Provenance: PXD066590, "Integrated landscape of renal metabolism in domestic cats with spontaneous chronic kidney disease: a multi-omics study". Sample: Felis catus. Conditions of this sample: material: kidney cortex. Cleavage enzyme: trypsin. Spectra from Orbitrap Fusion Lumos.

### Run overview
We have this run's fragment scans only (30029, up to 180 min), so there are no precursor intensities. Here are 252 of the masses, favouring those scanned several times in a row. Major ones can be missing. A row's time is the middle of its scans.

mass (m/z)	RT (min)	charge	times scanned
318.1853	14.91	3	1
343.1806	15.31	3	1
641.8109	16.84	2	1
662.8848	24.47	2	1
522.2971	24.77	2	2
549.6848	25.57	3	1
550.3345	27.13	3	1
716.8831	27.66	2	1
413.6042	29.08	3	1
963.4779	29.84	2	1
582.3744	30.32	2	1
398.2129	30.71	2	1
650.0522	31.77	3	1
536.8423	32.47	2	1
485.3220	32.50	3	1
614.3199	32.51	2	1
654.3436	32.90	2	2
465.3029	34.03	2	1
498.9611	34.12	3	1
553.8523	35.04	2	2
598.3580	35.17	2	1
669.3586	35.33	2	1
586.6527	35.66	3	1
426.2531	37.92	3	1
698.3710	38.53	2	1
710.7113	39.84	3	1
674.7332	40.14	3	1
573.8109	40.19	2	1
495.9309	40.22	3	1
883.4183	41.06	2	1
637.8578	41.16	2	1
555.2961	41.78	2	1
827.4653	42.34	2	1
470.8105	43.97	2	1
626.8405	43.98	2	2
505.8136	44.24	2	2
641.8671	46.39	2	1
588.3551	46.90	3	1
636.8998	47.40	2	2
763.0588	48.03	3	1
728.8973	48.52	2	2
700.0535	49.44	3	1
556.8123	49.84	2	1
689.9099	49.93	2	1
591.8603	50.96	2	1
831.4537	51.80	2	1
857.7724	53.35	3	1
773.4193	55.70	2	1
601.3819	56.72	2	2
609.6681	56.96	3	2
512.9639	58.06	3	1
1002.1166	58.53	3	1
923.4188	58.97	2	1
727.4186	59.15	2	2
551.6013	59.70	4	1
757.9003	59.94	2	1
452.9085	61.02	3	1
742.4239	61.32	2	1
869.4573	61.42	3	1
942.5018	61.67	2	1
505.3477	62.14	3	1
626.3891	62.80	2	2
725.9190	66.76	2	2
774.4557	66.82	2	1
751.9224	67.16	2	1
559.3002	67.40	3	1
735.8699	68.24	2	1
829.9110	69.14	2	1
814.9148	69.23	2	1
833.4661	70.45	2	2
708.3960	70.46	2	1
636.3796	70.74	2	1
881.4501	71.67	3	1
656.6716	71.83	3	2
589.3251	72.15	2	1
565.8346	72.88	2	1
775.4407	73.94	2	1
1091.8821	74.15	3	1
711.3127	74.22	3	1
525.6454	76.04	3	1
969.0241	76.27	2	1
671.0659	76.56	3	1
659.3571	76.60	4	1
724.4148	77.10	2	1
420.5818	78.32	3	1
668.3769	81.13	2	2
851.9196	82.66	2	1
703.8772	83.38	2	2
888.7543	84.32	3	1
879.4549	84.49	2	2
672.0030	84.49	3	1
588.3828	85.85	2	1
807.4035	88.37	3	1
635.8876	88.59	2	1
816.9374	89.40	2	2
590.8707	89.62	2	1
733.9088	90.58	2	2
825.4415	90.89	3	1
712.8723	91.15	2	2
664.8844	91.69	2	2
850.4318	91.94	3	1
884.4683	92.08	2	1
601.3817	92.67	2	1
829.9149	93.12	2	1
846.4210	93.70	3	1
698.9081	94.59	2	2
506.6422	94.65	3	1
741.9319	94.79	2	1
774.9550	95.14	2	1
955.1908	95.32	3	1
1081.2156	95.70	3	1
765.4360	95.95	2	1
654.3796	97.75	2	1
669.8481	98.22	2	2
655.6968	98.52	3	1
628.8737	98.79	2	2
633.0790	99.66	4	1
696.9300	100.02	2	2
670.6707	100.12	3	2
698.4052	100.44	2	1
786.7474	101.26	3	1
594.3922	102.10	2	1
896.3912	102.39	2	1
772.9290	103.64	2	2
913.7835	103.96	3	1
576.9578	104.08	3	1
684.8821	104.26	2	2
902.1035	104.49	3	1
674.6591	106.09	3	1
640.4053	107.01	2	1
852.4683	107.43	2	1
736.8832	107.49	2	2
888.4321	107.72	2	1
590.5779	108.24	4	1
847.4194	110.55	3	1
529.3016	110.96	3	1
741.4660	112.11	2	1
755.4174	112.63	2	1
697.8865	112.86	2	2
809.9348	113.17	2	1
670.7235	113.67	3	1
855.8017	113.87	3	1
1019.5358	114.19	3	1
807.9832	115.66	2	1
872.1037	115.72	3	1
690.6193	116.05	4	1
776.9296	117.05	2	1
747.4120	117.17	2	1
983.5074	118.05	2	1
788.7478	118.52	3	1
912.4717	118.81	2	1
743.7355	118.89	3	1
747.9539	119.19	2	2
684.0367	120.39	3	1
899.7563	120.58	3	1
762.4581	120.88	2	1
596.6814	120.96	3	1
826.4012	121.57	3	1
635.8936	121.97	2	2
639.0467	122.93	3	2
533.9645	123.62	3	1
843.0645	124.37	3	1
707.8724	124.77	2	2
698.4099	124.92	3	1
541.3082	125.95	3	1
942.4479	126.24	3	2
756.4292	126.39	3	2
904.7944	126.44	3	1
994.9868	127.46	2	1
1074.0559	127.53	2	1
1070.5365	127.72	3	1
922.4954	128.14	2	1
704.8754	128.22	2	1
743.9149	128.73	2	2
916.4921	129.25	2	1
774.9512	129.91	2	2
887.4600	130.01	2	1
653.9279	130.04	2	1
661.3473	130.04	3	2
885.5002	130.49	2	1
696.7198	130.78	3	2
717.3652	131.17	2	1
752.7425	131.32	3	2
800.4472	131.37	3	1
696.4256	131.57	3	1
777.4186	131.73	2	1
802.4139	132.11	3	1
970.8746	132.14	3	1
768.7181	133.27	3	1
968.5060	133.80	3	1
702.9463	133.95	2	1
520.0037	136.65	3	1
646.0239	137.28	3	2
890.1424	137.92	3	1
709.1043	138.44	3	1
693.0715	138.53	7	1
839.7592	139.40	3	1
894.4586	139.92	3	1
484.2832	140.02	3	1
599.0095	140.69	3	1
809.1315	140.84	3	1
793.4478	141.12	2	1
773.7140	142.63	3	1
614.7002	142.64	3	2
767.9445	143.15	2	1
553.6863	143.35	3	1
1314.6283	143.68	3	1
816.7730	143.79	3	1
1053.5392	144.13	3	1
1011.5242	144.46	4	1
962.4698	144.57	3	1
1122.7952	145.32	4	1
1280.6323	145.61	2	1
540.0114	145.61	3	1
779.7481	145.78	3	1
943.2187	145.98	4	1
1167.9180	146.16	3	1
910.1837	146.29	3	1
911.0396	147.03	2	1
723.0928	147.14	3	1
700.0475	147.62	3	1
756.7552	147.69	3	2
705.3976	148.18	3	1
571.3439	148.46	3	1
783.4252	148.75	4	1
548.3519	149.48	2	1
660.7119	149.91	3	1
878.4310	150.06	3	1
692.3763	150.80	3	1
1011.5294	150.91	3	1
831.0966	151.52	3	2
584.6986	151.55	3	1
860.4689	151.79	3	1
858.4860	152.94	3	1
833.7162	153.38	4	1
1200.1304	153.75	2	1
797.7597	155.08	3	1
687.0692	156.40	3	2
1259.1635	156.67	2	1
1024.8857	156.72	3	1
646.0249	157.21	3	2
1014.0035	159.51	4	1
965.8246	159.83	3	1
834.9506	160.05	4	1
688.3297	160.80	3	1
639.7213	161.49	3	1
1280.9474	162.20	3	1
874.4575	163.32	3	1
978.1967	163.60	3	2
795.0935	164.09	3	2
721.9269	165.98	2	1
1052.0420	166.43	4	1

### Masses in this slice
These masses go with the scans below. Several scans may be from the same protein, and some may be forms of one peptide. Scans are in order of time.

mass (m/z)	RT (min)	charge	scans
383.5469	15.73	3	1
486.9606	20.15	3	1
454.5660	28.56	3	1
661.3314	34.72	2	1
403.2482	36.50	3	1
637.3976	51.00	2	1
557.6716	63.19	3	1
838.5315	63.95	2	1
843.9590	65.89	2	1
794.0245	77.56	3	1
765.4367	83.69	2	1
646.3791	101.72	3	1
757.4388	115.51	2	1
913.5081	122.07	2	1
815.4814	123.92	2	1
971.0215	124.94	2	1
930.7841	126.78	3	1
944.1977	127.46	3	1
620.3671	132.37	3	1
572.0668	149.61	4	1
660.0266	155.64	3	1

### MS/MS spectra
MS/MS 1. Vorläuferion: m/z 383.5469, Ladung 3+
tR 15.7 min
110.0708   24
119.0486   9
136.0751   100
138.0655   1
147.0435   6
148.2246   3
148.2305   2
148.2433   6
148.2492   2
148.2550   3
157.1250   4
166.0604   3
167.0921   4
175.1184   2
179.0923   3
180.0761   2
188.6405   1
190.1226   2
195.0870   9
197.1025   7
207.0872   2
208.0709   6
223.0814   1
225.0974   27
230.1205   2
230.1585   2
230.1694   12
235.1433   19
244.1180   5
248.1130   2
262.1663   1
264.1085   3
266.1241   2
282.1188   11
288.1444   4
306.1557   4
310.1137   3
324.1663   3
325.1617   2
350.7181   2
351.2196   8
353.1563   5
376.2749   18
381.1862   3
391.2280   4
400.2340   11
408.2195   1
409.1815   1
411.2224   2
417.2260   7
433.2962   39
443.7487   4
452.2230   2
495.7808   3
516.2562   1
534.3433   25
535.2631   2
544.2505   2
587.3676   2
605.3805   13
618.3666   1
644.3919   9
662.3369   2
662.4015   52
Interpreted peaks: [(136.0751, "immonium Y"), (662.4015, "y5"), (433.2962, "y2"), (225.0974, "int. SH"), (534.3433, "y3"), (110.0708, "immonium H"), (235.1433, "a2"), (376.2749, "y1"), (605.3805, "y4"), (230.1694, "tag ion"), (282.1188, "int. SHG"), (400.2340, "y6²⁺"), (195.0870, "int. HG"), (644.3919, "y5-H2O"), (197.1025, "int. SH-CO"), (353.1563, "int. SHGA"), (244.1180, "b4²⁺"), (306.1557, "int. VSH-H2O"), (167.0921, "int. HG-CO"), (391.2280, "y6-H2O²⁺"), (443.7487, "y7²⁺"), (324.1663, "int. VSH"), (381.1862, "int. VSHG"), (264.1085, "int. SHG-H2O"), (266.1241, "int. HGA"), (207.0872, "int. SH-H2O"), (544.2505, "b5"), (587.3676, "y4-H2O"), (516.2562, "a5"), (188.6405, "y1²⁺")]
Assignment: YVSHGATGK(+229.16)
Reliability: 0.99

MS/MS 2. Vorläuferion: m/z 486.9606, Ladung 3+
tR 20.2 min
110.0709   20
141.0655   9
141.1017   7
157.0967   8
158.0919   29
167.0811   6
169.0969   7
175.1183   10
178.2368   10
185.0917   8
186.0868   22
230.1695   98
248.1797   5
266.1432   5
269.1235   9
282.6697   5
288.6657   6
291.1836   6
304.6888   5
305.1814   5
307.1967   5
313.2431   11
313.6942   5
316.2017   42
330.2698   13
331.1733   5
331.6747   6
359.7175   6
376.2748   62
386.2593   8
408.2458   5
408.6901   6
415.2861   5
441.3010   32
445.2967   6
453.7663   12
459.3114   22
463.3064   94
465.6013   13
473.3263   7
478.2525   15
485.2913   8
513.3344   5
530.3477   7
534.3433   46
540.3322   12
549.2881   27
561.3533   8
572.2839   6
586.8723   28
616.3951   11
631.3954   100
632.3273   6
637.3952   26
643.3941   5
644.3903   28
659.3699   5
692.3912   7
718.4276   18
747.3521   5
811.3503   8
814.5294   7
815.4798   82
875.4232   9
Interpreted peaks: [(631.3954, "y4"), (230.1695, "tag ion"), (463.3064, "y2"), (815.4798, "y6"), (376.2748, "y1"), (534.3433, "y3"), (316.2017, "y4²⁺"), (441.3010, "int. TK(+229.16)-H2O"), (158.0919, "a2"), (644.3903, "b4"), (586.8723, "y7²⁺"), (637.3952, "y8²⁺"), (186.0868, "b2"), (459.3114, "int. TK(+229.16)"), (718.4276, "y5"), (616.3951, "a4"), (269.1235, "b3-H2O"), (185.0917, "int. PS"), (157.0967, "int. PS-CO"), (141.1017, "int. PA-CO"), (169.0969, "int. PA"), (530.3477, "int. ATK(+229.16)"), (359.7175, "y5²⁺"), (167.0811, "int. PS-H2O"), (445.2967, "y2-H2O"), (307.1967, "y4-H2O²⁺"), (408.2458, "y6²⁺"), (643.3941, "int. TK(+229.16)PS"), (313.6942, "b4-H2O²⁺")]
Assignment: NATK(+229.16)PSPASK(+229.16)
Reliability: 0.99

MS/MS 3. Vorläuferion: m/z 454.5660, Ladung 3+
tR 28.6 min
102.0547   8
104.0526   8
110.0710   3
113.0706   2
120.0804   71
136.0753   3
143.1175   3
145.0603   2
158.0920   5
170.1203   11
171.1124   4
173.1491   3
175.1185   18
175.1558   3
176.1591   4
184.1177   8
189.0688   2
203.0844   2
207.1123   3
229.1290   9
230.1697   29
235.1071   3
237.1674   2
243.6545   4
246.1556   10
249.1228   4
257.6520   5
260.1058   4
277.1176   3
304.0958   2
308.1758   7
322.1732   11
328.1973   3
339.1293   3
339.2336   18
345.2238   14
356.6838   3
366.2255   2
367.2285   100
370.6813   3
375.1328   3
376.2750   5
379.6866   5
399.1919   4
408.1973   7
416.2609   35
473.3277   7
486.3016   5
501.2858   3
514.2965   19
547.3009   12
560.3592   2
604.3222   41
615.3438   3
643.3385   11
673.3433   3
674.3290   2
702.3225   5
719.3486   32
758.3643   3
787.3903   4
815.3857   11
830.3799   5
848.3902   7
Interpreted peaks: [(367.2285, "b1"), (120.0804, "immonium F"), (604.3222, "y6"), (416.2609, "y4"), (719.3486, "y7"), (230.1697, "tag ion"), (514.2965, "b2"), (175.1185, "y1"), (339.2336, "a1"), (345.2238, "y3"), (547.3009, "y5"), (643.3385, "b3"), (815.3857, "b5"), (322.1732, "b3²⁺"), (246.1556, "y2"), (229.1290, "y2-NH3"), (104.0526, "immonium M"), (184.1177, "b1²⁺"), (102.0547, "immonium E"), (408.1973, "b5²⁺"), (848.3902, "y8"), (486.3016, "a2"), (702.3225, "y7-NH3"), (257.6520, "b2²⁺"), (158.0920, "y1-NH3"), (379.6866, "b4²⁺"), (830.3799, "y8-H2O"), (260.1058, "int. GMA"), (787.3903, "a5"), (249.1228, "int. FE-CO"), (399.1919, "b5-H2O²⁺"), (171.1124, "int. AV"), (110.0710, "immonium H"), (615.3438, "a3"), (375.1328, "int. N(+0.98)GMA"), (328.1973, "y3-NH3"), (758.3643, "b4"), (143.1175, "int. AV-CO"), (277.1176, "int. FE"), (370.6813, "b4-H2O²⁺"), (203.0844, "int. MA"), (304.0958, "int. N(+0.98)GM"), (189.0688, "int. GM")]
Assignment: (+229.16)-HFEN(+0.98)GMAVAR
Reliability: 0.99

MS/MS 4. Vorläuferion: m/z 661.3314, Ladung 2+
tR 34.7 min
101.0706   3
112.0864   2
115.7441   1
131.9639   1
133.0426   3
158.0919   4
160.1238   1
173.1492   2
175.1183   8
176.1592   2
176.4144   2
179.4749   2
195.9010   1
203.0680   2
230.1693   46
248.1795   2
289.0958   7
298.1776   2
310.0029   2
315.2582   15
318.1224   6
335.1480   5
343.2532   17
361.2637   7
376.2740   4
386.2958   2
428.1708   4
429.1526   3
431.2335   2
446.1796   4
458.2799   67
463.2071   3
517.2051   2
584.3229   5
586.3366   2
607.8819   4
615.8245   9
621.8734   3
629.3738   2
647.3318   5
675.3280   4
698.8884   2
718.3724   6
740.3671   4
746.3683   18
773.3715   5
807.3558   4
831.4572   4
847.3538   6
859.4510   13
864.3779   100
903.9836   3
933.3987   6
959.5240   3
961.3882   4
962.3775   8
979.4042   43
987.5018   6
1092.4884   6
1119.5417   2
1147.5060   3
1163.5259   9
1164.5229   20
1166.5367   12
Interpreted peaks: [(864.3779, "y7"), (458.2799, "b2"), (230.1693, "tag ion"), (979.4042, "y8"), (746.3683, "b5"), (343.2532, "b1"), (315.2582, "a1"), (859.4510, "b6"), (175.1183, "y1"), (962.3775, "y8-NH3"), (289.0958, "int. QC(+57.02)"), (318.1224, "y2-NH3"), (987.5018, "b7"), (847.3538, "y7-NH3"), (718.3724, "a5"), (647.3318, "y5"), (335.1480, "y2"), (675.3280, "b4"), (831.4572, "a6"), (446.1796, "y3-NH3"), (158.0919, "y1-NH3"), (807.3558, "y6"), (463.2071, "y3"), (133.0426, "immonium C(cam)"), (101.0706, "immonium Q"), (112.0864, "immonium R-NH3")]
Assignment: (+229.16)-IN(+0.98)GC(+57.02)AIQC(+57.02)R
Reliability: 0.99

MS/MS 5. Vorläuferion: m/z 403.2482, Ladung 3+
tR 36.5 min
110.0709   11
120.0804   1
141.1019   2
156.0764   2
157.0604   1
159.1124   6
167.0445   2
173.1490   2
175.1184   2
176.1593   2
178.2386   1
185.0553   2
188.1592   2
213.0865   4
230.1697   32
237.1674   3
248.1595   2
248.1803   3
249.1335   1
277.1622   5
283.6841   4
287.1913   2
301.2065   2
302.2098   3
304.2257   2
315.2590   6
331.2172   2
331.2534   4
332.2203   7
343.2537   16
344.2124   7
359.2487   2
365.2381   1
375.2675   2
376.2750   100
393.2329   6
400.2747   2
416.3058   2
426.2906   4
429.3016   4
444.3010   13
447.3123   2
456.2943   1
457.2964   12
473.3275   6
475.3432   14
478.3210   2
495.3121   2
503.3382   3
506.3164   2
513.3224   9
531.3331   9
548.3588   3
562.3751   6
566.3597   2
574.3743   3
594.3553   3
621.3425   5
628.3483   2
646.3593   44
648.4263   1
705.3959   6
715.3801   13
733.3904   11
Interpreted peaks: [(376.2750, "y1"), (646.3593, "b4"), (230.1697, "tag ion"), (343.2537, "b1"), (475.3432, "y2"), (444.3010, "b2"), (715.3801, "b5-H2O"), (733.3904, "b5"), (513.3224, "b3-H2O"), (531.3331, "b3"), (315.2590, "a1"), (562.3751, "y3"), (705.3959, "a5"), (426.2906, "b2-H2O"), (503.3382, "a3"), (359.2487, "y1-NH3"), (628.3483, "b4-H2O"), (416.3058, "a2")]
Assignment: (+229.16)-LTSDSVK(+229.16)
Reliability: 0.99

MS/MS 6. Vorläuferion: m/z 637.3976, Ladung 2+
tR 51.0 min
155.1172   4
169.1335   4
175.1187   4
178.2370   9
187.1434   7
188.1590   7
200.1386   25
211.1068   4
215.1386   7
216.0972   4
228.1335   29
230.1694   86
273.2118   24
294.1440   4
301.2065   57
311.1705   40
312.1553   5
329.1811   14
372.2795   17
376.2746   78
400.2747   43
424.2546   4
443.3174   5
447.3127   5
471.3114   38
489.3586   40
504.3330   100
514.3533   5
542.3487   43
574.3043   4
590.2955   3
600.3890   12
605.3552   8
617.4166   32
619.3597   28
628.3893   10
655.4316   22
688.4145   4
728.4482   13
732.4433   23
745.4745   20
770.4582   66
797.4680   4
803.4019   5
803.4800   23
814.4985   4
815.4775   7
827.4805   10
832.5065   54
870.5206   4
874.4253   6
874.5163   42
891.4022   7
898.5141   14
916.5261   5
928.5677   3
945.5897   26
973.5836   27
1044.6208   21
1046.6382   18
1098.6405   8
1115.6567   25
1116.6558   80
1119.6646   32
Interpreted peaks: [(504.3330, "y3"), (230.1694, "tag ion"), (376.2746, "y1"), (770.4582, "b6"), (301.2065, "b1"), (542.3487, "b4"), (400.2747, "b2"), (874.5163, "y7"), (471.3114, "b3"), (619.3597, "y4"), (973.5836, "y8"), (273.2118, "a1"), (732.4433, "y5"), (803.4800, "y6"), (655.4316, "b5"), (372.2795, "a2"), (898.5141, "b8"), (827.4805, "b7"), (628.3893, "parent-H2O²⁺"), (514.3533, "a4"), (443.3174, "a3"), (447.3127, "y2"), (870.5206, "a8")]
Assignment: (+229.16)-AVAALDGAK(+229.16)
Reliability: 0.99

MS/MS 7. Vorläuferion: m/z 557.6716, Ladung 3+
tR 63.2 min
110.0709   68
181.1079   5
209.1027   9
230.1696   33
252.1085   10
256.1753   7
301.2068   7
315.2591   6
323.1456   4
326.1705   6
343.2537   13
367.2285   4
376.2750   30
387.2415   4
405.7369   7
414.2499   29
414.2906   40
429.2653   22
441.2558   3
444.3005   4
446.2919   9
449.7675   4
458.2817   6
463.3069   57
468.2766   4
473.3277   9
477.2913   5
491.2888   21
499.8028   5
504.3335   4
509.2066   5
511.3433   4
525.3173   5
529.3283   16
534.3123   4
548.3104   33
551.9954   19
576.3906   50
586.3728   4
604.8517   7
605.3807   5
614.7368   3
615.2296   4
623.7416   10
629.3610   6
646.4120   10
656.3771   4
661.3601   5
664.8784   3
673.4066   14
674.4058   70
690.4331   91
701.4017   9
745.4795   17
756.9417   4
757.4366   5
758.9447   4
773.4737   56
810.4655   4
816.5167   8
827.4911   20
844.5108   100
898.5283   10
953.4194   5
Interpreted peaks: [(844.5108, "b6"), (690.4331, "y4"), (674.4058, "b4"), (110.0709, "immonium H"), (463.3069, "y2"), (773.4737, "b5"), (576.3906, "y3"), (414.2906, "b2"), (548.3104, "b8²⁺"), (230.1696, "tag ion"), (376.2750, "y1"), (414.2499, "y5²⁺"), (491.2888, "b7²⁺"), (827.4911, "y5"), (551.9954, "parent-NH3³⁺"), (745.4795, "a5"), (673.4066, "y4-NH3"), (343.2537, "b1"), (646.4120, "a4"), (898.5283, "y6"), (252.1085, "int. HN"), (209.1027, "int. AH"), (816.5167, "a6"), (604.8517, "b9²⁺"), (405.7369, "y5-NH3²⁺"), (315.2591, "a1"), (629.3610, "y9²⁺"), (181.1079, "int. AH-CO"), (810.4655, "y5-NH3"), (511.3433, "b3"), (323.1456, "int. AHN"), (449.7675, "y6²⁺"), (441.2558, "y6-NH3²⁺"), (664.8784, "y10²⁺")]
Assignment: (+229.16)-IAPYVAHNLSK(+229.16)
Reliability: 0.99

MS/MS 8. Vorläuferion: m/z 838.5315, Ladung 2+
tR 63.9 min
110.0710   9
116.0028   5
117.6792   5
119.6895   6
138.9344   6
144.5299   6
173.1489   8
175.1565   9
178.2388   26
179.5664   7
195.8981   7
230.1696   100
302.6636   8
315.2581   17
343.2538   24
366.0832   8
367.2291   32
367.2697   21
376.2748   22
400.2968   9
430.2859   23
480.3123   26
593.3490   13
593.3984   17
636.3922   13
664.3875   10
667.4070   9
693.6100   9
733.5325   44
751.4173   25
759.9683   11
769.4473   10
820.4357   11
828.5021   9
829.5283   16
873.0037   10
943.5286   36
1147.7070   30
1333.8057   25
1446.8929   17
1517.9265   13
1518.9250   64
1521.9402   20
Interpreted peaks: [(230.1696, "tag ion"), (733.5325, "y2"), (943.5286, "b7"), (1147.7070, "y6"), (1333.8057, "y8"), (343.2538, "b1"), (430.2859, "b2"), (376.2748, "y1"), (315.2581, "a1"), (829.5283, "parent-H2O²⁺"), (667.4070, "y8²⁺"), (828.5021, "b6")]
Assignment: (+229.16)-LSVGLEDK(+229.16)K(+229.16)
Reliability: 0.99

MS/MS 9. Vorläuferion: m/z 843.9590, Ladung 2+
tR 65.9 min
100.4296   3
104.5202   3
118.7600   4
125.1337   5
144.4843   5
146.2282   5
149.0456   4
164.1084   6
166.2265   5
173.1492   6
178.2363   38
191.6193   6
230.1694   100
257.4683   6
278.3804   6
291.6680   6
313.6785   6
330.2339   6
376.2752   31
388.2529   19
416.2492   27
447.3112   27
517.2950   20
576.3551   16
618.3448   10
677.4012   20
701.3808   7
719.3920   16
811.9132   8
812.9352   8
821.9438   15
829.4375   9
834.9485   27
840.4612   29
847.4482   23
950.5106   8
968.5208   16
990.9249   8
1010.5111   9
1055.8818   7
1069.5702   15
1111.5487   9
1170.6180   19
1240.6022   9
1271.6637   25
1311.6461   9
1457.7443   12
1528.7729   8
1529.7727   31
Interpreted peaks: [(230.1694, "tag ion"), (376.2752, "y1"), (840.4612, "y5"), (834.9485, "parent-H2O²⁺"), (416.2492, "b1"), (447.3112, "y2"), (1271.6637, "y9"), (847.4482, "b5"), (677.4012, "y4"), (517.2950, "b2"), (1170.6180, "y8"), (388.2529, "a1"), (576.3551, "y3"), (968.5208, "y6"), (719.3920, "b4"), (1069.5702, "y7"), (618.3448, "b3"), (1311.6461, "b9"), (1240.6022, "b8"), (829.4375, "b5-H2O"), (1111.5487, "b7"), (1010.5111, "b6"), (950.5106, "y6-H2O"), (701.3808, "b4-H2O")]
Assignment: (+229.16)-WTTTQYTEAK(+229.16)
Reliability: 0.99

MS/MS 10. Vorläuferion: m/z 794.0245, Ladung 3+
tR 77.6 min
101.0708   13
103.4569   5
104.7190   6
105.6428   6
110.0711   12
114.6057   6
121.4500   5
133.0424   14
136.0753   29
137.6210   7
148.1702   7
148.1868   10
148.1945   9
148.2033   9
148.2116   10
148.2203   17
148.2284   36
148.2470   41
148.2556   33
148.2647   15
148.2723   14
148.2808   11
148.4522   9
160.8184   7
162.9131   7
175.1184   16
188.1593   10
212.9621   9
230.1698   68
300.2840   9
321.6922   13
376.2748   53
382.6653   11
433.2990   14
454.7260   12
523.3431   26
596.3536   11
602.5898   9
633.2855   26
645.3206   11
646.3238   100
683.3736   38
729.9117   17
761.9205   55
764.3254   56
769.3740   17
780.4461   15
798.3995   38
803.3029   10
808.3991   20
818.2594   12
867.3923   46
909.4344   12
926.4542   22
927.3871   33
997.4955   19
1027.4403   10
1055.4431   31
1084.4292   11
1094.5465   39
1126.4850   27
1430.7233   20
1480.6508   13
Interpreted peaks: [(230.1698, "tag ion"), (764.3254, "b4"), (376.2748, "y1"), (1094.5465, "y7"), (798.3995, "y4"), (683.3736, "y3"), (927.3871, "b5"), (1055.4431, "b6"), (136.0753, "immonium Y"), (1126.4850, "b7"), (633.2855, "b3"), (523.3431, "y2"), (926.4542, "y5"), (997.4955, "y6"), (133.0424, "immonium C(cam)"), (101.0708, "immonium Q"), (454.7260, "y5-H2O²⁺"), (909.4344, "y5-NH3")]
Assignment: (+229.16)-ENC(+57.02)MYQAC(+57.02)PAQDC(+57.02)FK(+229.16)
Reliability: 0.99

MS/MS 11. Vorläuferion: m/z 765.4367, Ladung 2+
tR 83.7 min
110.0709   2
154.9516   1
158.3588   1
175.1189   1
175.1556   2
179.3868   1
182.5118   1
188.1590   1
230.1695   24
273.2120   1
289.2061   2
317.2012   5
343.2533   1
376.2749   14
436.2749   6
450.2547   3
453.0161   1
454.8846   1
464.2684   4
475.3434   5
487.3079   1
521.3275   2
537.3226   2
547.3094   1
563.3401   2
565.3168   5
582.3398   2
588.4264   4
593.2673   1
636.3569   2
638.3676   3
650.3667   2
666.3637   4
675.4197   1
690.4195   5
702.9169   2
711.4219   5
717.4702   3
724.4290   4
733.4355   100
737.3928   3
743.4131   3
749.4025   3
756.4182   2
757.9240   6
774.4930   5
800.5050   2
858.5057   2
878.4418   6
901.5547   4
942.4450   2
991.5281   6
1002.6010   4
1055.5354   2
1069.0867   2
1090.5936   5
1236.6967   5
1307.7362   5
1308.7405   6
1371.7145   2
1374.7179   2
Interpreted peaks: [(733.4355, "parent-CH4SO²⁺"), (230.1695, "tag ion"), (376.2749, "y1"), (991.5281, "b7-CH4SO"), (878.4418, "b6-CH4SO"), (436.2749, "a2"), (317.2012, "b1"), (475.3434, "y2"), (1090.5936, "b8-CH4SO"), (565.3168, "b3"), (666.3637, "b4"), (901.5547, "y6-CH4SO"), (588.4264, "y3"), (464.2684, "b2"), (1002.6010, "y7-CH4SO"), (638.3676, "a4"), (717.4702, "y4"), (749.4025, "b5-CH4SO"), (800.5050, "y5-CH4SO"), (942.4450, "b6"), (289.2061, "a1"), (537.3226, "a3"), (547.3094, "b3-H2O")]
Assignment: (+229.16)-SFTTM(+15.99)ELVK(+229.16)
Reliability: 0.99

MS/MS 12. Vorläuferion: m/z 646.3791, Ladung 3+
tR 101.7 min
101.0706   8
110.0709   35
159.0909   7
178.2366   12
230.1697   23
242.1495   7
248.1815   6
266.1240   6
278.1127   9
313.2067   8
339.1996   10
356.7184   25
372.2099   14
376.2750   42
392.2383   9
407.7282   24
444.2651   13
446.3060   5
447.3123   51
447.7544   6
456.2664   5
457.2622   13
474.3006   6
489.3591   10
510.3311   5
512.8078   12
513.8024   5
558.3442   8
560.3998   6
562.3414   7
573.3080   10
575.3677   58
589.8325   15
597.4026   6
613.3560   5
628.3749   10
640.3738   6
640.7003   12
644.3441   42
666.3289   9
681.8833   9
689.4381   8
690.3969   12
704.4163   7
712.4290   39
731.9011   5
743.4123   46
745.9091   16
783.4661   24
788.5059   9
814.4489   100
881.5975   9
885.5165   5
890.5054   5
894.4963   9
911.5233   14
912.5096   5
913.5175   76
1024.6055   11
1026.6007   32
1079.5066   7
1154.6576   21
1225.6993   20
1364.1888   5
Interpreted peaks: [(814.4489, "b6"), (913.5175, "b7"), (575.3677, "y3"), (447.3123, "y2"), (743.4123, "b5"), (644.3441, "b4"), (376.2750, "y1"), (712.4290, "y4"), (110.0709, "immonium H"), (1026.6007, "b8"), (356.7184, "y4²⁺"), (783.4661, "y5"), (230.1697, "tag ion"), (1154.6576, "b9"), (1225.6993, "b10"), (745.9091, "b12²⁺"), (911.5233, "y6"), (444.2651, "b2"), (512.8078, "y7²⁺"), (640.7003, "parent-NH3³⁺"), (1024.6055, "y7"), (573.3080, "b3"), (681.8833, "b11²⁺"), (894.4963, "y6-NH3"), (392.2383, "y5²⁺"), (101.0706, "immonium Q"), (558.3442, "y3-NH3"), (242.1495, "int. LQ"), (562.3414, "y8²⁺"), (640.3738, "parent-H2O³⁺"), (447.7544, "y6-NH3²⁺"), (266.1240, "int. HQ"), (885.5165, "a7"), (456.2664, "y6²⁺")]
Assignment: (+229.16)-VDEAVAVLQAHQAK(+229.16)
Reliability: 0.99

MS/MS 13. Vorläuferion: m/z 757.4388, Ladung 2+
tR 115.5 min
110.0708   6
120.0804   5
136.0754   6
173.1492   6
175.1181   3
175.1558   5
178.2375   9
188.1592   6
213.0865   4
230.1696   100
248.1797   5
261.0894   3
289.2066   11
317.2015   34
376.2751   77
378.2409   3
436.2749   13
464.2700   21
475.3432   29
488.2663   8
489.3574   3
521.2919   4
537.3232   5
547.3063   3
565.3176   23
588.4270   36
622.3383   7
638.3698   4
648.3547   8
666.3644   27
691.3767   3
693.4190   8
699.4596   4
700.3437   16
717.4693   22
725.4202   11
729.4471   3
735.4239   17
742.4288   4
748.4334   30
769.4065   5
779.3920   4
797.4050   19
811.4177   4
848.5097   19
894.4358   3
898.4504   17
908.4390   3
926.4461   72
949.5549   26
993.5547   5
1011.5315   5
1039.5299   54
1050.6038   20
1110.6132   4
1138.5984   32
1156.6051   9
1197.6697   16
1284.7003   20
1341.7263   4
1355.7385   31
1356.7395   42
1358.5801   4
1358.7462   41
Compared with scan 11, this peptide measures about 16.00 Da lighter. The peaks in common include that scan's b1, b2, b3, b4, y1, y2, y3 and y4. Moved by the same mass: that scan's b6 to 926.4461.
Interpreted peaks: [(230.1696, "tag ion"), (376.2751, "y1"), (926.4461, "b6"), (1039.5299, "b7"), (588.4270, "y3"), (317.2015, "b1"), (1138.5984, "b8"), (748.4334, "parent-H2O²⁺"), (475.3432, "y2"), (666.3644, "b4"), (949.5549, "y6"), (565.3176, "b3"), (717.4693, "y4"), (464.2700, "b2"), (1050.6038, "y7"), (848.5097, "y5"), (797.4050, "b5"), (898.4504, "a6"), (1197.6697, "y8"), (436.2749, "a2"), (289.2066, "a1"), (648.3547, "b4-H2O"), (769.4065, "a5"), (120.0804, "immonium F"), (1011.5315, "a7"), (537.3232, "a3"), (779.3920, "b5-H2O"), (638.3698, "a4"), (699.4596, "y4-H2O"), (261.0894, "int. ME"), (908.4390, "b6-H2O"), (547.3063, "b3-H2O")]
Assignment: (+229.16)-SFTTMELVK(+229.16)
Reliability: 0.99

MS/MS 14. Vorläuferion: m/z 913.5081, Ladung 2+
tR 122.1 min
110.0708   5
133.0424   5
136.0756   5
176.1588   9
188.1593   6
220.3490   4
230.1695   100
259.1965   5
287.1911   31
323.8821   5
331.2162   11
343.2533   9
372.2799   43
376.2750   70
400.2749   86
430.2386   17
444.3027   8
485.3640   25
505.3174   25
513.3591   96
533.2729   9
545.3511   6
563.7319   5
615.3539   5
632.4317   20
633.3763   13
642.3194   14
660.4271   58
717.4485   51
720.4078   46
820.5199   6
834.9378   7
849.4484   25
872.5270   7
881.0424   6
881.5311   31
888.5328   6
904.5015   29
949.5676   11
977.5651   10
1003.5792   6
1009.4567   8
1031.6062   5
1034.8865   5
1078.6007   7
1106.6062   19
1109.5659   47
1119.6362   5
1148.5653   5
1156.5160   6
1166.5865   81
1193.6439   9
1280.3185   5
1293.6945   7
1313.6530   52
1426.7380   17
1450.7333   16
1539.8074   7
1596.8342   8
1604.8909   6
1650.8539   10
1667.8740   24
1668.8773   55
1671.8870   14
Interpreted peaks: [(230.1695, "tag ion"), (513.3591, "b3"), (400.2749, "b2"), (1166.5865, "y8"), (376.2750, "y1"), (660.4271, "b4"), (1313.6530, "y9"), (717.4485, "b5"), (1109.5659, "y7"), (720.4078, "y4"), (372.2799, "a2"), (287.1911, "b1"), (904.5015, "parent-H2O²⁺"), (849.4484, "y5"), (485.3640, "a3"), (505.3174, "y2"), (632.4317, "a4"), (1106.6062, "b8"), (1426.7380, "y10"), (1450.7333, "b11"), (633.3763, "y3"), (949.5676, "a7"), (977.5651, "b7"), (1193.6439, "b9"), (136.0756, "immonium Y"), (259.1965, "a1")]
Assignment: (+229.16)-GLLFGPYESQEK(+229.16)
Reliability: 0.99

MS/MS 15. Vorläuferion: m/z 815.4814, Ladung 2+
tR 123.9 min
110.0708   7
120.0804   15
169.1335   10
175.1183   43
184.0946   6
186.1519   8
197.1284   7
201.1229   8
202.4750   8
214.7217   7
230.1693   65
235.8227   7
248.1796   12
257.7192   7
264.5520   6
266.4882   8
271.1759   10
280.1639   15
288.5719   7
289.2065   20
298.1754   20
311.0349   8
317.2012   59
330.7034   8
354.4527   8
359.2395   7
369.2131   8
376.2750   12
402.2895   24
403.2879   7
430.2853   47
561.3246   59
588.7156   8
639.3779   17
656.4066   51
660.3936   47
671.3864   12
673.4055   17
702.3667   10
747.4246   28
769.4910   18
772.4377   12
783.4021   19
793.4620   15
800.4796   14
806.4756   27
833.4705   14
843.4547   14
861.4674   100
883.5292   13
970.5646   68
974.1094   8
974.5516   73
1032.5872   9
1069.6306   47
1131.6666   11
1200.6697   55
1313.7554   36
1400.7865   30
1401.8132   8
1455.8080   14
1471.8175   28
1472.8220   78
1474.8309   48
Interpreted peaks: [(861.4674, "b6"), (974.5516, "b7"), (970.5646, "y9"), (230.1693, "tag ion"), (317.2012, "b1"), (561.3246, "b3"), (1200.6697, "y11"), (656.4066, "y6"), (430.2853, "b2"), (660.3936, "b4"), (1069.6306, "y10"), (175.1183, "y1"), (1313.7554, "y12"), (747.4246, "b5"), (806.4756, "parent-H2O²⁺"), (402.2895, "a2"), (298.1754, "int. PVT"), (289.2065, "a1"), (769.4910, "y7"), (639.3779, "y6-NH3"), (280.1639, "int. PVT-H2O"), (843.4547, "b6-H2O"), (833.4705, "a6"), (883.5292, "y8"), (169.1335, "int. PV-CO"), (271.1759, "y2-NH3"), (201.1229, "int. VT"), (369.2131, "int. PVTA"), (359.2395, "y3"), (197.1284, "int. PV")]
Assignment: (+229.16)-SLMVSNIPVTAIR
Reliability: 0.99

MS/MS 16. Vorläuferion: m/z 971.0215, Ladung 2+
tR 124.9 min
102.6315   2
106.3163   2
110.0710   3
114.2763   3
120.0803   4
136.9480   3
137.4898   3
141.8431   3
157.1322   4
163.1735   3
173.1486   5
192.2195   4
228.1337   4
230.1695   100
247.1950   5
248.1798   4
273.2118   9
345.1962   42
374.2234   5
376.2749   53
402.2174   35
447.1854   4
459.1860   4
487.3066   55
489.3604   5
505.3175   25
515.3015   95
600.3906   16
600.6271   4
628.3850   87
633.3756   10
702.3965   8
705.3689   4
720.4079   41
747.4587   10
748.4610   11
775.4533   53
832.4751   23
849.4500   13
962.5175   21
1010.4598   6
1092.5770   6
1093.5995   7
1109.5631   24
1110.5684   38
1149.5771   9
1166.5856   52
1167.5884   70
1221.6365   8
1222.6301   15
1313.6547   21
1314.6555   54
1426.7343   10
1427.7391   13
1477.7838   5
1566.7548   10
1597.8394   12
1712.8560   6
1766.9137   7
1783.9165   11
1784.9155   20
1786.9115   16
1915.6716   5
Compared with scan 14, the neutral mass is about 115.03 Da heavier. Shared peaks include that scan's y2, y3, y4, y5, y7, y8, y9 and y10. Shifted by that mass: that scan's b1 to 402.2174 (b2 here), b2 to 515.3015 (b3 here), b3 to 628.3850 (b4 here), b4 to 775.4533 (b5 here), b5 to 832.4751 (b6 here).
Interpreted peaks: [(230.1695, "tag ion"), (515.3015, "b3"), (628.3850, "b4"), (1167.5884, "y8 iso1"), (487.3066, "a3"), (775.4533, "b5"), (376.2749, "y1"), (1166.5856, "y8"), (345.1962, "b1"), (720.4079, "y4"), (402.2174, "b2"), (505.3175, "y2"), (1109.5631, "y7"), (832.4751, "b6"), (1313.6547, "y9"), (600.3906, "a4"), (1427.7391, "y10 iso1"), (849.4500, "y5"), (633.3756, "y3"), (747.4587, "a5"), (1426.7343, "y10"), (1221.6365, "b9"), (702.3965, "y4-H2O"), (374.2234, "a2"), (447.1854, "int. GPYE"), (120.0803, "immonium F")]
Assignment: (+229.16)-DGLLFGPYESQEK(+229.16)
Reliability: 0.99

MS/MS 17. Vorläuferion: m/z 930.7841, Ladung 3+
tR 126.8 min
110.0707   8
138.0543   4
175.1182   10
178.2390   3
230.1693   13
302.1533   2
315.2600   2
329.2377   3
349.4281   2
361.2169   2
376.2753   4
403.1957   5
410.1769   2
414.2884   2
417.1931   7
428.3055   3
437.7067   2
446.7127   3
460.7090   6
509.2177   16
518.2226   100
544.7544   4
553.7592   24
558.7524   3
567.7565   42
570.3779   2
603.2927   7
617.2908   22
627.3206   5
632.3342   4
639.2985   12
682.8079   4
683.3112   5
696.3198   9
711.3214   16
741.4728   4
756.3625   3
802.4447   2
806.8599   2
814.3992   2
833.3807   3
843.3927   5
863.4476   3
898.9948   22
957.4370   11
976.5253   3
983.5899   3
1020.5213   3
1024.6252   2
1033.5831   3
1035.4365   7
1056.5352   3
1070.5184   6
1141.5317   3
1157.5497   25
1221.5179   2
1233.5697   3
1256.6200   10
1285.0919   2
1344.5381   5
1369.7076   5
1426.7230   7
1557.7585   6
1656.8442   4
Interpreted peaks: [(518.2226, "b7²⁺"), (567.7565, "b8²⁺"), (1157.5497, "y10"), (617.2908, "b9²⁺"), (509.2177, "b7-H2O²⁺"), (711.3214, "b11²⁺"), (230.1693, "tag ion"), (639.2985, "b3"), (957.4370, "y8"), (1256.6200, "y11"), (175.1182, "y1"), (696.3198, "b4"), (110.0707, "immonium H"), (417.1931, "b5²⁺"), (1426.7230, "y13"), (1035.4365, "b7"), (1070.5184, "y9"), (460.7090, "b6²⁺"), (1557.7585, "y14"), (683.3112, "b10²⁺ iso1"), (843.3927, "y7"), (627.3206, "y5"), (1369.7076, "y12"), (682.8079, "b10²⁺"), (1656.8442, "y15"), (1233.5697, "b9"), (558.7524, "b8-H2O²⁺"), (833.3807, "b5"), (756.3625, "y6"), (302.1533, "int. MGL"), (410.1769, "y3-NH3")]
Assignment: (+229.16)-YMN(+0.98)GHSDVVMGLVSLNSESLHDR
Reliability: 0.95

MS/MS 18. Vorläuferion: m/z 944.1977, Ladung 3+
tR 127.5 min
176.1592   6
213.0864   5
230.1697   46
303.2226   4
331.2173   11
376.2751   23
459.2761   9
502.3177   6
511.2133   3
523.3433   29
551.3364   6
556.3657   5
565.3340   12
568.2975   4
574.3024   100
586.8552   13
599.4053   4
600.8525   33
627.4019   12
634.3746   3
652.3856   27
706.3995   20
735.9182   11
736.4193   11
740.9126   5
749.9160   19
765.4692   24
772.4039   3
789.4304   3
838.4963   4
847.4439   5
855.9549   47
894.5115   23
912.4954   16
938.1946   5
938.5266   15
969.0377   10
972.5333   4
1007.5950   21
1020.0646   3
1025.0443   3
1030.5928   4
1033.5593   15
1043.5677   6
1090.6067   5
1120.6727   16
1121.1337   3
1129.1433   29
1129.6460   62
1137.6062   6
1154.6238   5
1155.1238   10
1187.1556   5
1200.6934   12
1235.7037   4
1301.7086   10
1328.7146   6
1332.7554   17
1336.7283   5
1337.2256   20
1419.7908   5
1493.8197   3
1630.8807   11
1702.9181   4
Interpreted peaks: [(574.3024, "b3"), (1129.6460, "y16²⁺ iso1"), (855.9549, "b12²⁺"), (230.1697, "tag ion"), (600.8525, "b7²⁺"), (1129.1433, "y16²⁺"), (523.3433, "y2"), (652.3856, "y3"), (765.4692, "y4"), (376.2751, "y1"), (894.5115, "y5"), (1007.5950, "y6"), (706.3995, "b9²⁺"), (749.9160, "b10²⁺"), (1332.7554, "y9"), (912.4954, "b13²⁺"), (1120.6727, "y7"), (938.5266, "parent-NH3³⁺"), (1033.5593, "b15²⁺"), (565.3340, "b6²⁺"), (1200.6934, "b7"), (627.4019, "int. PTK(+229.16)A"), (1630.8807, "y12"), (331.2173, "b1"), (969.0377, "b14²⁺"), (1155.1238, "b17²⁺ iso1"), (459.2761, "b2"), (556.3657, "int. PTK(+229.16)"), (1419.7908, "y10"), (847.4439, "b12-NH3²⁺"), (1154.6238, "b17²⁺"), (213.0864, "int. DP"), (740.9126, "b10-H2O²⁺"), (938.1946, "parent-H2O³⁺"), (838.4963, "int. PTK(+229.16)APN"), (1235.7037, "y8"), (303.2226, "a1"), (568.2975, "int. PDILE"), (511.2133, "int. PNSPD"), (789.4304, "b11-H2O²⁺"), (772.4039, "b5"), (634.3746, "y3-H2O"), (1025.0443, "b15-NH3²⁺")]
Assignment: (+229.16)-TQDPTK(+229.16)APNSPDILEIEFK(+229.16)
Reliability: 0.99

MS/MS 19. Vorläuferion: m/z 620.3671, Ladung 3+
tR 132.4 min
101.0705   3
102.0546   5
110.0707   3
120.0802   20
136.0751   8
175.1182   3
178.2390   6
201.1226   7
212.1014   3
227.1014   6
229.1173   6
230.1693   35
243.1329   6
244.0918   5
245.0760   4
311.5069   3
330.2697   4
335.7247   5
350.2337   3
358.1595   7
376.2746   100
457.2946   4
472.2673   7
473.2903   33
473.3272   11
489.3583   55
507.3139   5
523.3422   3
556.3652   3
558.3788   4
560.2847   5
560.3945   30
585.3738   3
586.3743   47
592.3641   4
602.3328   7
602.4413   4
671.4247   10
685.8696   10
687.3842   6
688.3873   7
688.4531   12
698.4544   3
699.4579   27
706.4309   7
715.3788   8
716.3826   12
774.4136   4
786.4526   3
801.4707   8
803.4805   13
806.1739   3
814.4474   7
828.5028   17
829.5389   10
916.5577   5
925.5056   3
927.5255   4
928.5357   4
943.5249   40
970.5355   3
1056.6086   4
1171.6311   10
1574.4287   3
Interpreted peaks: [(376.2746, "y1"), (489.3583, "y2"), (586.3743, "b3"), (943.5249, "b6"), (230.1693, "tag ion"), (473.2903, "b2"), (560.3945, "y3"), (699.4579, "b4"), (828.5028, "b5"), (803.4805, "y5"), (688.4531, "y4"), (1171.6311, "b8"), (685.8696, "b10²⁺"), (671.4247, "y4-NH3"), (201.1226, "int. DI-CO"), (358.1595, "int. LED"), (472.2673, "b6²⁺"), (243.1329, "int. LE"), (229.1173, "int. DI"), (102.0546, "immonium E"), (916.5577, "y6"), (244.0918, "int. DQ"), (558.3788, "a3"), (1056.6086, "b7"), (330.2697, "a1"), (245.0760, "int. ED"), (786.4526, "y5-NH3"), (101.0705, "immonium Q"), (350.2337, "b4²⁺")]
Assignment: K(+229.16)DILEDLDQALK(+229.16)
Reliability: 0.85
Also possible: (+229.16)-KDILEDLDQALK(+229.16) (confidence 0.10)

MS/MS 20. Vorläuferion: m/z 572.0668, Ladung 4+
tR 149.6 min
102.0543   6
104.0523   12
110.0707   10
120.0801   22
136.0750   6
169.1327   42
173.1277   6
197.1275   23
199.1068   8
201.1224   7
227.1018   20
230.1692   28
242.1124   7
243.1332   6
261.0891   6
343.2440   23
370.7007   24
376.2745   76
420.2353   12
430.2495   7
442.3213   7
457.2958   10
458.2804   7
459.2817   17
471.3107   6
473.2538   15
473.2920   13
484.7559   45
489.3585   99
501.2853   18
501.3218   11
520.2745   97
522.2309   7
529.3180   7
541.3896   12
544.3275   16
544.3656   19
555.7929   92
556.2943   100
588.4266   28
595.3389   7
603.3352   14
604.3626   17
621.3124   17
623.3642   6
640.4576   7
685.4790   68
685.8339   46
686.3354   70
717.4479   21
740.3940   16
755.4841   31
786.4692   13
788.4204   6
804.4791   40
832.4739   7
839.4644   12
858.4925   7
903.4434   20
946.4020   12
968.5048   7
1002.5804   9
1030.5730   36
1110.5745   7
Interpreted peaks: [(556.2943, "b8²⁺ iso1"), (489.3585, "y2"), (520.2745, "b7²⁺"), (555.7929, "b8²⁺"), (376.2745, "y1"), (686.3354, "b10²⁺ iso1"), (685.4790, "y4"), (685.8339, "b10²⁺"), (484.7559, "b6²⁺"), (169.1327, "int. VP-CO"), (230.1692, "tag ion"), (588.4266, "y3"), (370.7007, "b4²⁺"), (197.1275, "int. VP"), (343.2440, "y4²⁺"), (621.3124, "b9²⁺"), (740.3940, "b4"), (603.3352, "b3"), (104.0523, "immonium M"), (420.2353, "b5²⁺"), (839.4644, "b5"), (110.0707, "immonium H"), (1110.5745, "b8"), (968.5048, "b6"), (102.0543, "immonium E"), (261.0891, "int. ME")]
Assignment: (+229.16)-IMEHVEAAMEMVPVLK(+229.16)
Reliability: 0.99

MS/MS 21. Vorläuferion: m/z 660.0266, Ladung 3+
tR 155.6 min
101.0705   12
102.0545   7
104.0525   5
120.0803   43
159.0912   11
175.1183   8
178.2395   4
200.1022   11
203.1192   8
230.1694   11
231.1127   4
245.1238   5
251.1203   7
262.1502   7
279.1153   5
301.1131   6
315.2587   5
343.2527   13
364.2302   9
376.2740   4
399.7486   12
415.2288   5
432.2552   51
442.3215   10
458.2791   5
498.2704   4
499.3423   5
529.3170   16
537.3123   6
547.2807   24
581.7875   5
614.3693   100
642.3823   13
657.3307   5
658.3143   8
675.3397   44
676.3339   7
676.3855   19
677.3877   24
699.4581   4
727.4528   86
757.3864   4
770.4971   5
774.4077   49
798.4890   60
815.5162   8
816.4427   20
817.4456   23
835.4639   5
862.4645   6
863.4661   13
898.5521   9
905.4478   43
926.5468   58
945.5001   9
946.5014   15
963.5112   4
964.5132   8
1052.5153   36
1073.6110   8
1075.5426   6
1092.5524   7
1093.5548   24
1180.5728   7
Interpreted peaks: [(614.3693, "b4"), (727.4528, "b5"), (798.4890, "b6"), (926.5468, "b7"), (432.2552, "y4"), (774.4077, "y7"), (675.3397, "y6"), (120.0803, "immonium F"), (905.4478, "y8"), (1052.5153, "y9"), (547.2807, "y5"), (343.2527, "b1"), (101.0705, "immonium Q"), (230.1694, "tag ion"), (200.1022, "int. AQ"), (442.3215, "b2"), (898.5521, "a7"), (1073.6110, "b8"), (175.1183, "y1"), (658.3143, "y6-NH3"), (251.1203, "int. FM-CO"), (262.1502, "y2"), (1180.5728, "y10"), (301.1131, "int. QN(+0.98)G"), (499.3423, "b3"), (279.1153, "int. FM"), (770.4971, "a6"), (104.0525, "immonium M"), (657.3307, "y6-H2O"), (581.7875, "y10-H2O²⁺"), (315.2587, "a1"), (415.2288, "y4-NH3"), (245.1238, "y2-NH3"), (699.4581, "a5"), (757.3864, "y7-NH3")]
Assignment: (+229.16)-IVGDLAQFMVQN(+0.98)GLSR
Reliability: 0.99

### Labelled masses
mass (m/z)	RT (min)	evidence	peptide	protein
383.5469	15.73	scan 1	YVSHGATGK(+229.16)	ASS1
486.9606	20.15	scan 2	NATK(+229.16)PSPASK(+229.16)	SFXN5
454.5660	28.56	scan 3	(+229.16)-HFEN(+0.98)GMAVAR	CTH
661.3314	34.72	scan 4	(+229.16)-IN(+0.98)GC(+57.02)AIQC(+57.02)R	pyruvate carboxylase (A0ABI8ASF2)
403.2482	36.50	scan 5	(+229.16)-LTSDSVK(+229.16)	pyruvate carboxylase (A0ABI8ASF2)
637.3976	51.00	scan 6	(+229.16)-AVAALDGAK(+229.16)	CTH
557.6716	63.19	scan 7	(+229.16)-IAPYVAHNLSK(+229.16)	pyruvate carboxylase (A0ABI8ASF2)
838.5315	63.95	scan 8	(+229.16)-LSVGLEDK(+229.16)K(+229.16)	CTH
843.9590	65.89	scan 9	(+229.16)-WTTTQYTEAK(+229.16)	DMGDH
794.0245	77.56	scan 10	(+229.16)-ENC(+57.02)MYQAC(+57.02)PAQDC(+57.02)FK(+229.16)	RPA1
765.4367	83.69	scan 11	(+229.16)-SFTTM(+15.99)ELVK(+229.16)	LACTB2
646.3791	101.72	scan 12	(+229.16)-VDEAVAVLQAHQAK(+229.16)	PABPC1
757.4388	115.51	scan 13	(+229.16)-SFTTMELVK(+229.16)	LACTB2
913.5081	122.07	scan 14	(+229.16)-GLLFGPYESQEK(+229.16)	DMGDH
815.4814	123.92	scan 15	(+229.16)-SLMVSNIPVTAIR	DMGDH
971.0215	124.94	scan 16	(+229.16)-DGLLFGPYESQEK(+229.16)	DMGDH
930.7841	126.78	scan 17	(+229.16)-YMN(+0.98)GHSDVVMGLVSLNSESLHDR	CTH
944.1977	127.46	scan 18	(+229.16)-TQDPTK(+229.16)APNSPDILEIEFK(+229.16)	ASS1
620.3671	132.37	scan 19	K(+229.16)DILEDLDQALK(+229.16) (site uncertain)	CTH
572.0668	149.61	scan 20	(+229.16)-IMEHVEAAMEMVPVLK(+229.16)	DMGDH
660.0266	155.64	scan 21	(+229.16)-IVGDLAQFMVQN(+0.98)GLSR	pyruvate carboxylase (A0ABI8ASF2)

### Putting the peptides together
- Scans 1 and 18: 2 peptides of argininosuccinate synthase (ASS1, A0ABI7Y4R5). These scans cover residues 164-172 and 261-279 of its 463 residues.
- Scans 3, 6, 8, 17 and 19: 5 peptides of Cystathionine gamma-lyase (CTH, A0ABI7Y2U1). These scans cover residues 74-82, 213-235, 269-278 and 376-395 of its 405 residues.
- Scans 4, 5, 7 and 21: 4 peptides of pyruvate carboxylase (PC, A0ABI8ASF2). These scans cover residues 356-362, 434-442, 655-665 and 978-993 of its 1243 residues.
- Scans 9, 14, 15, 16 and 20: 5 peptides of Dimethylglycine dehydrogenase (DMGDH, A0ABI7YBQ1). These scans cover residues 303-315, 343-358, 433-442 and 659-671 of its 864 residues.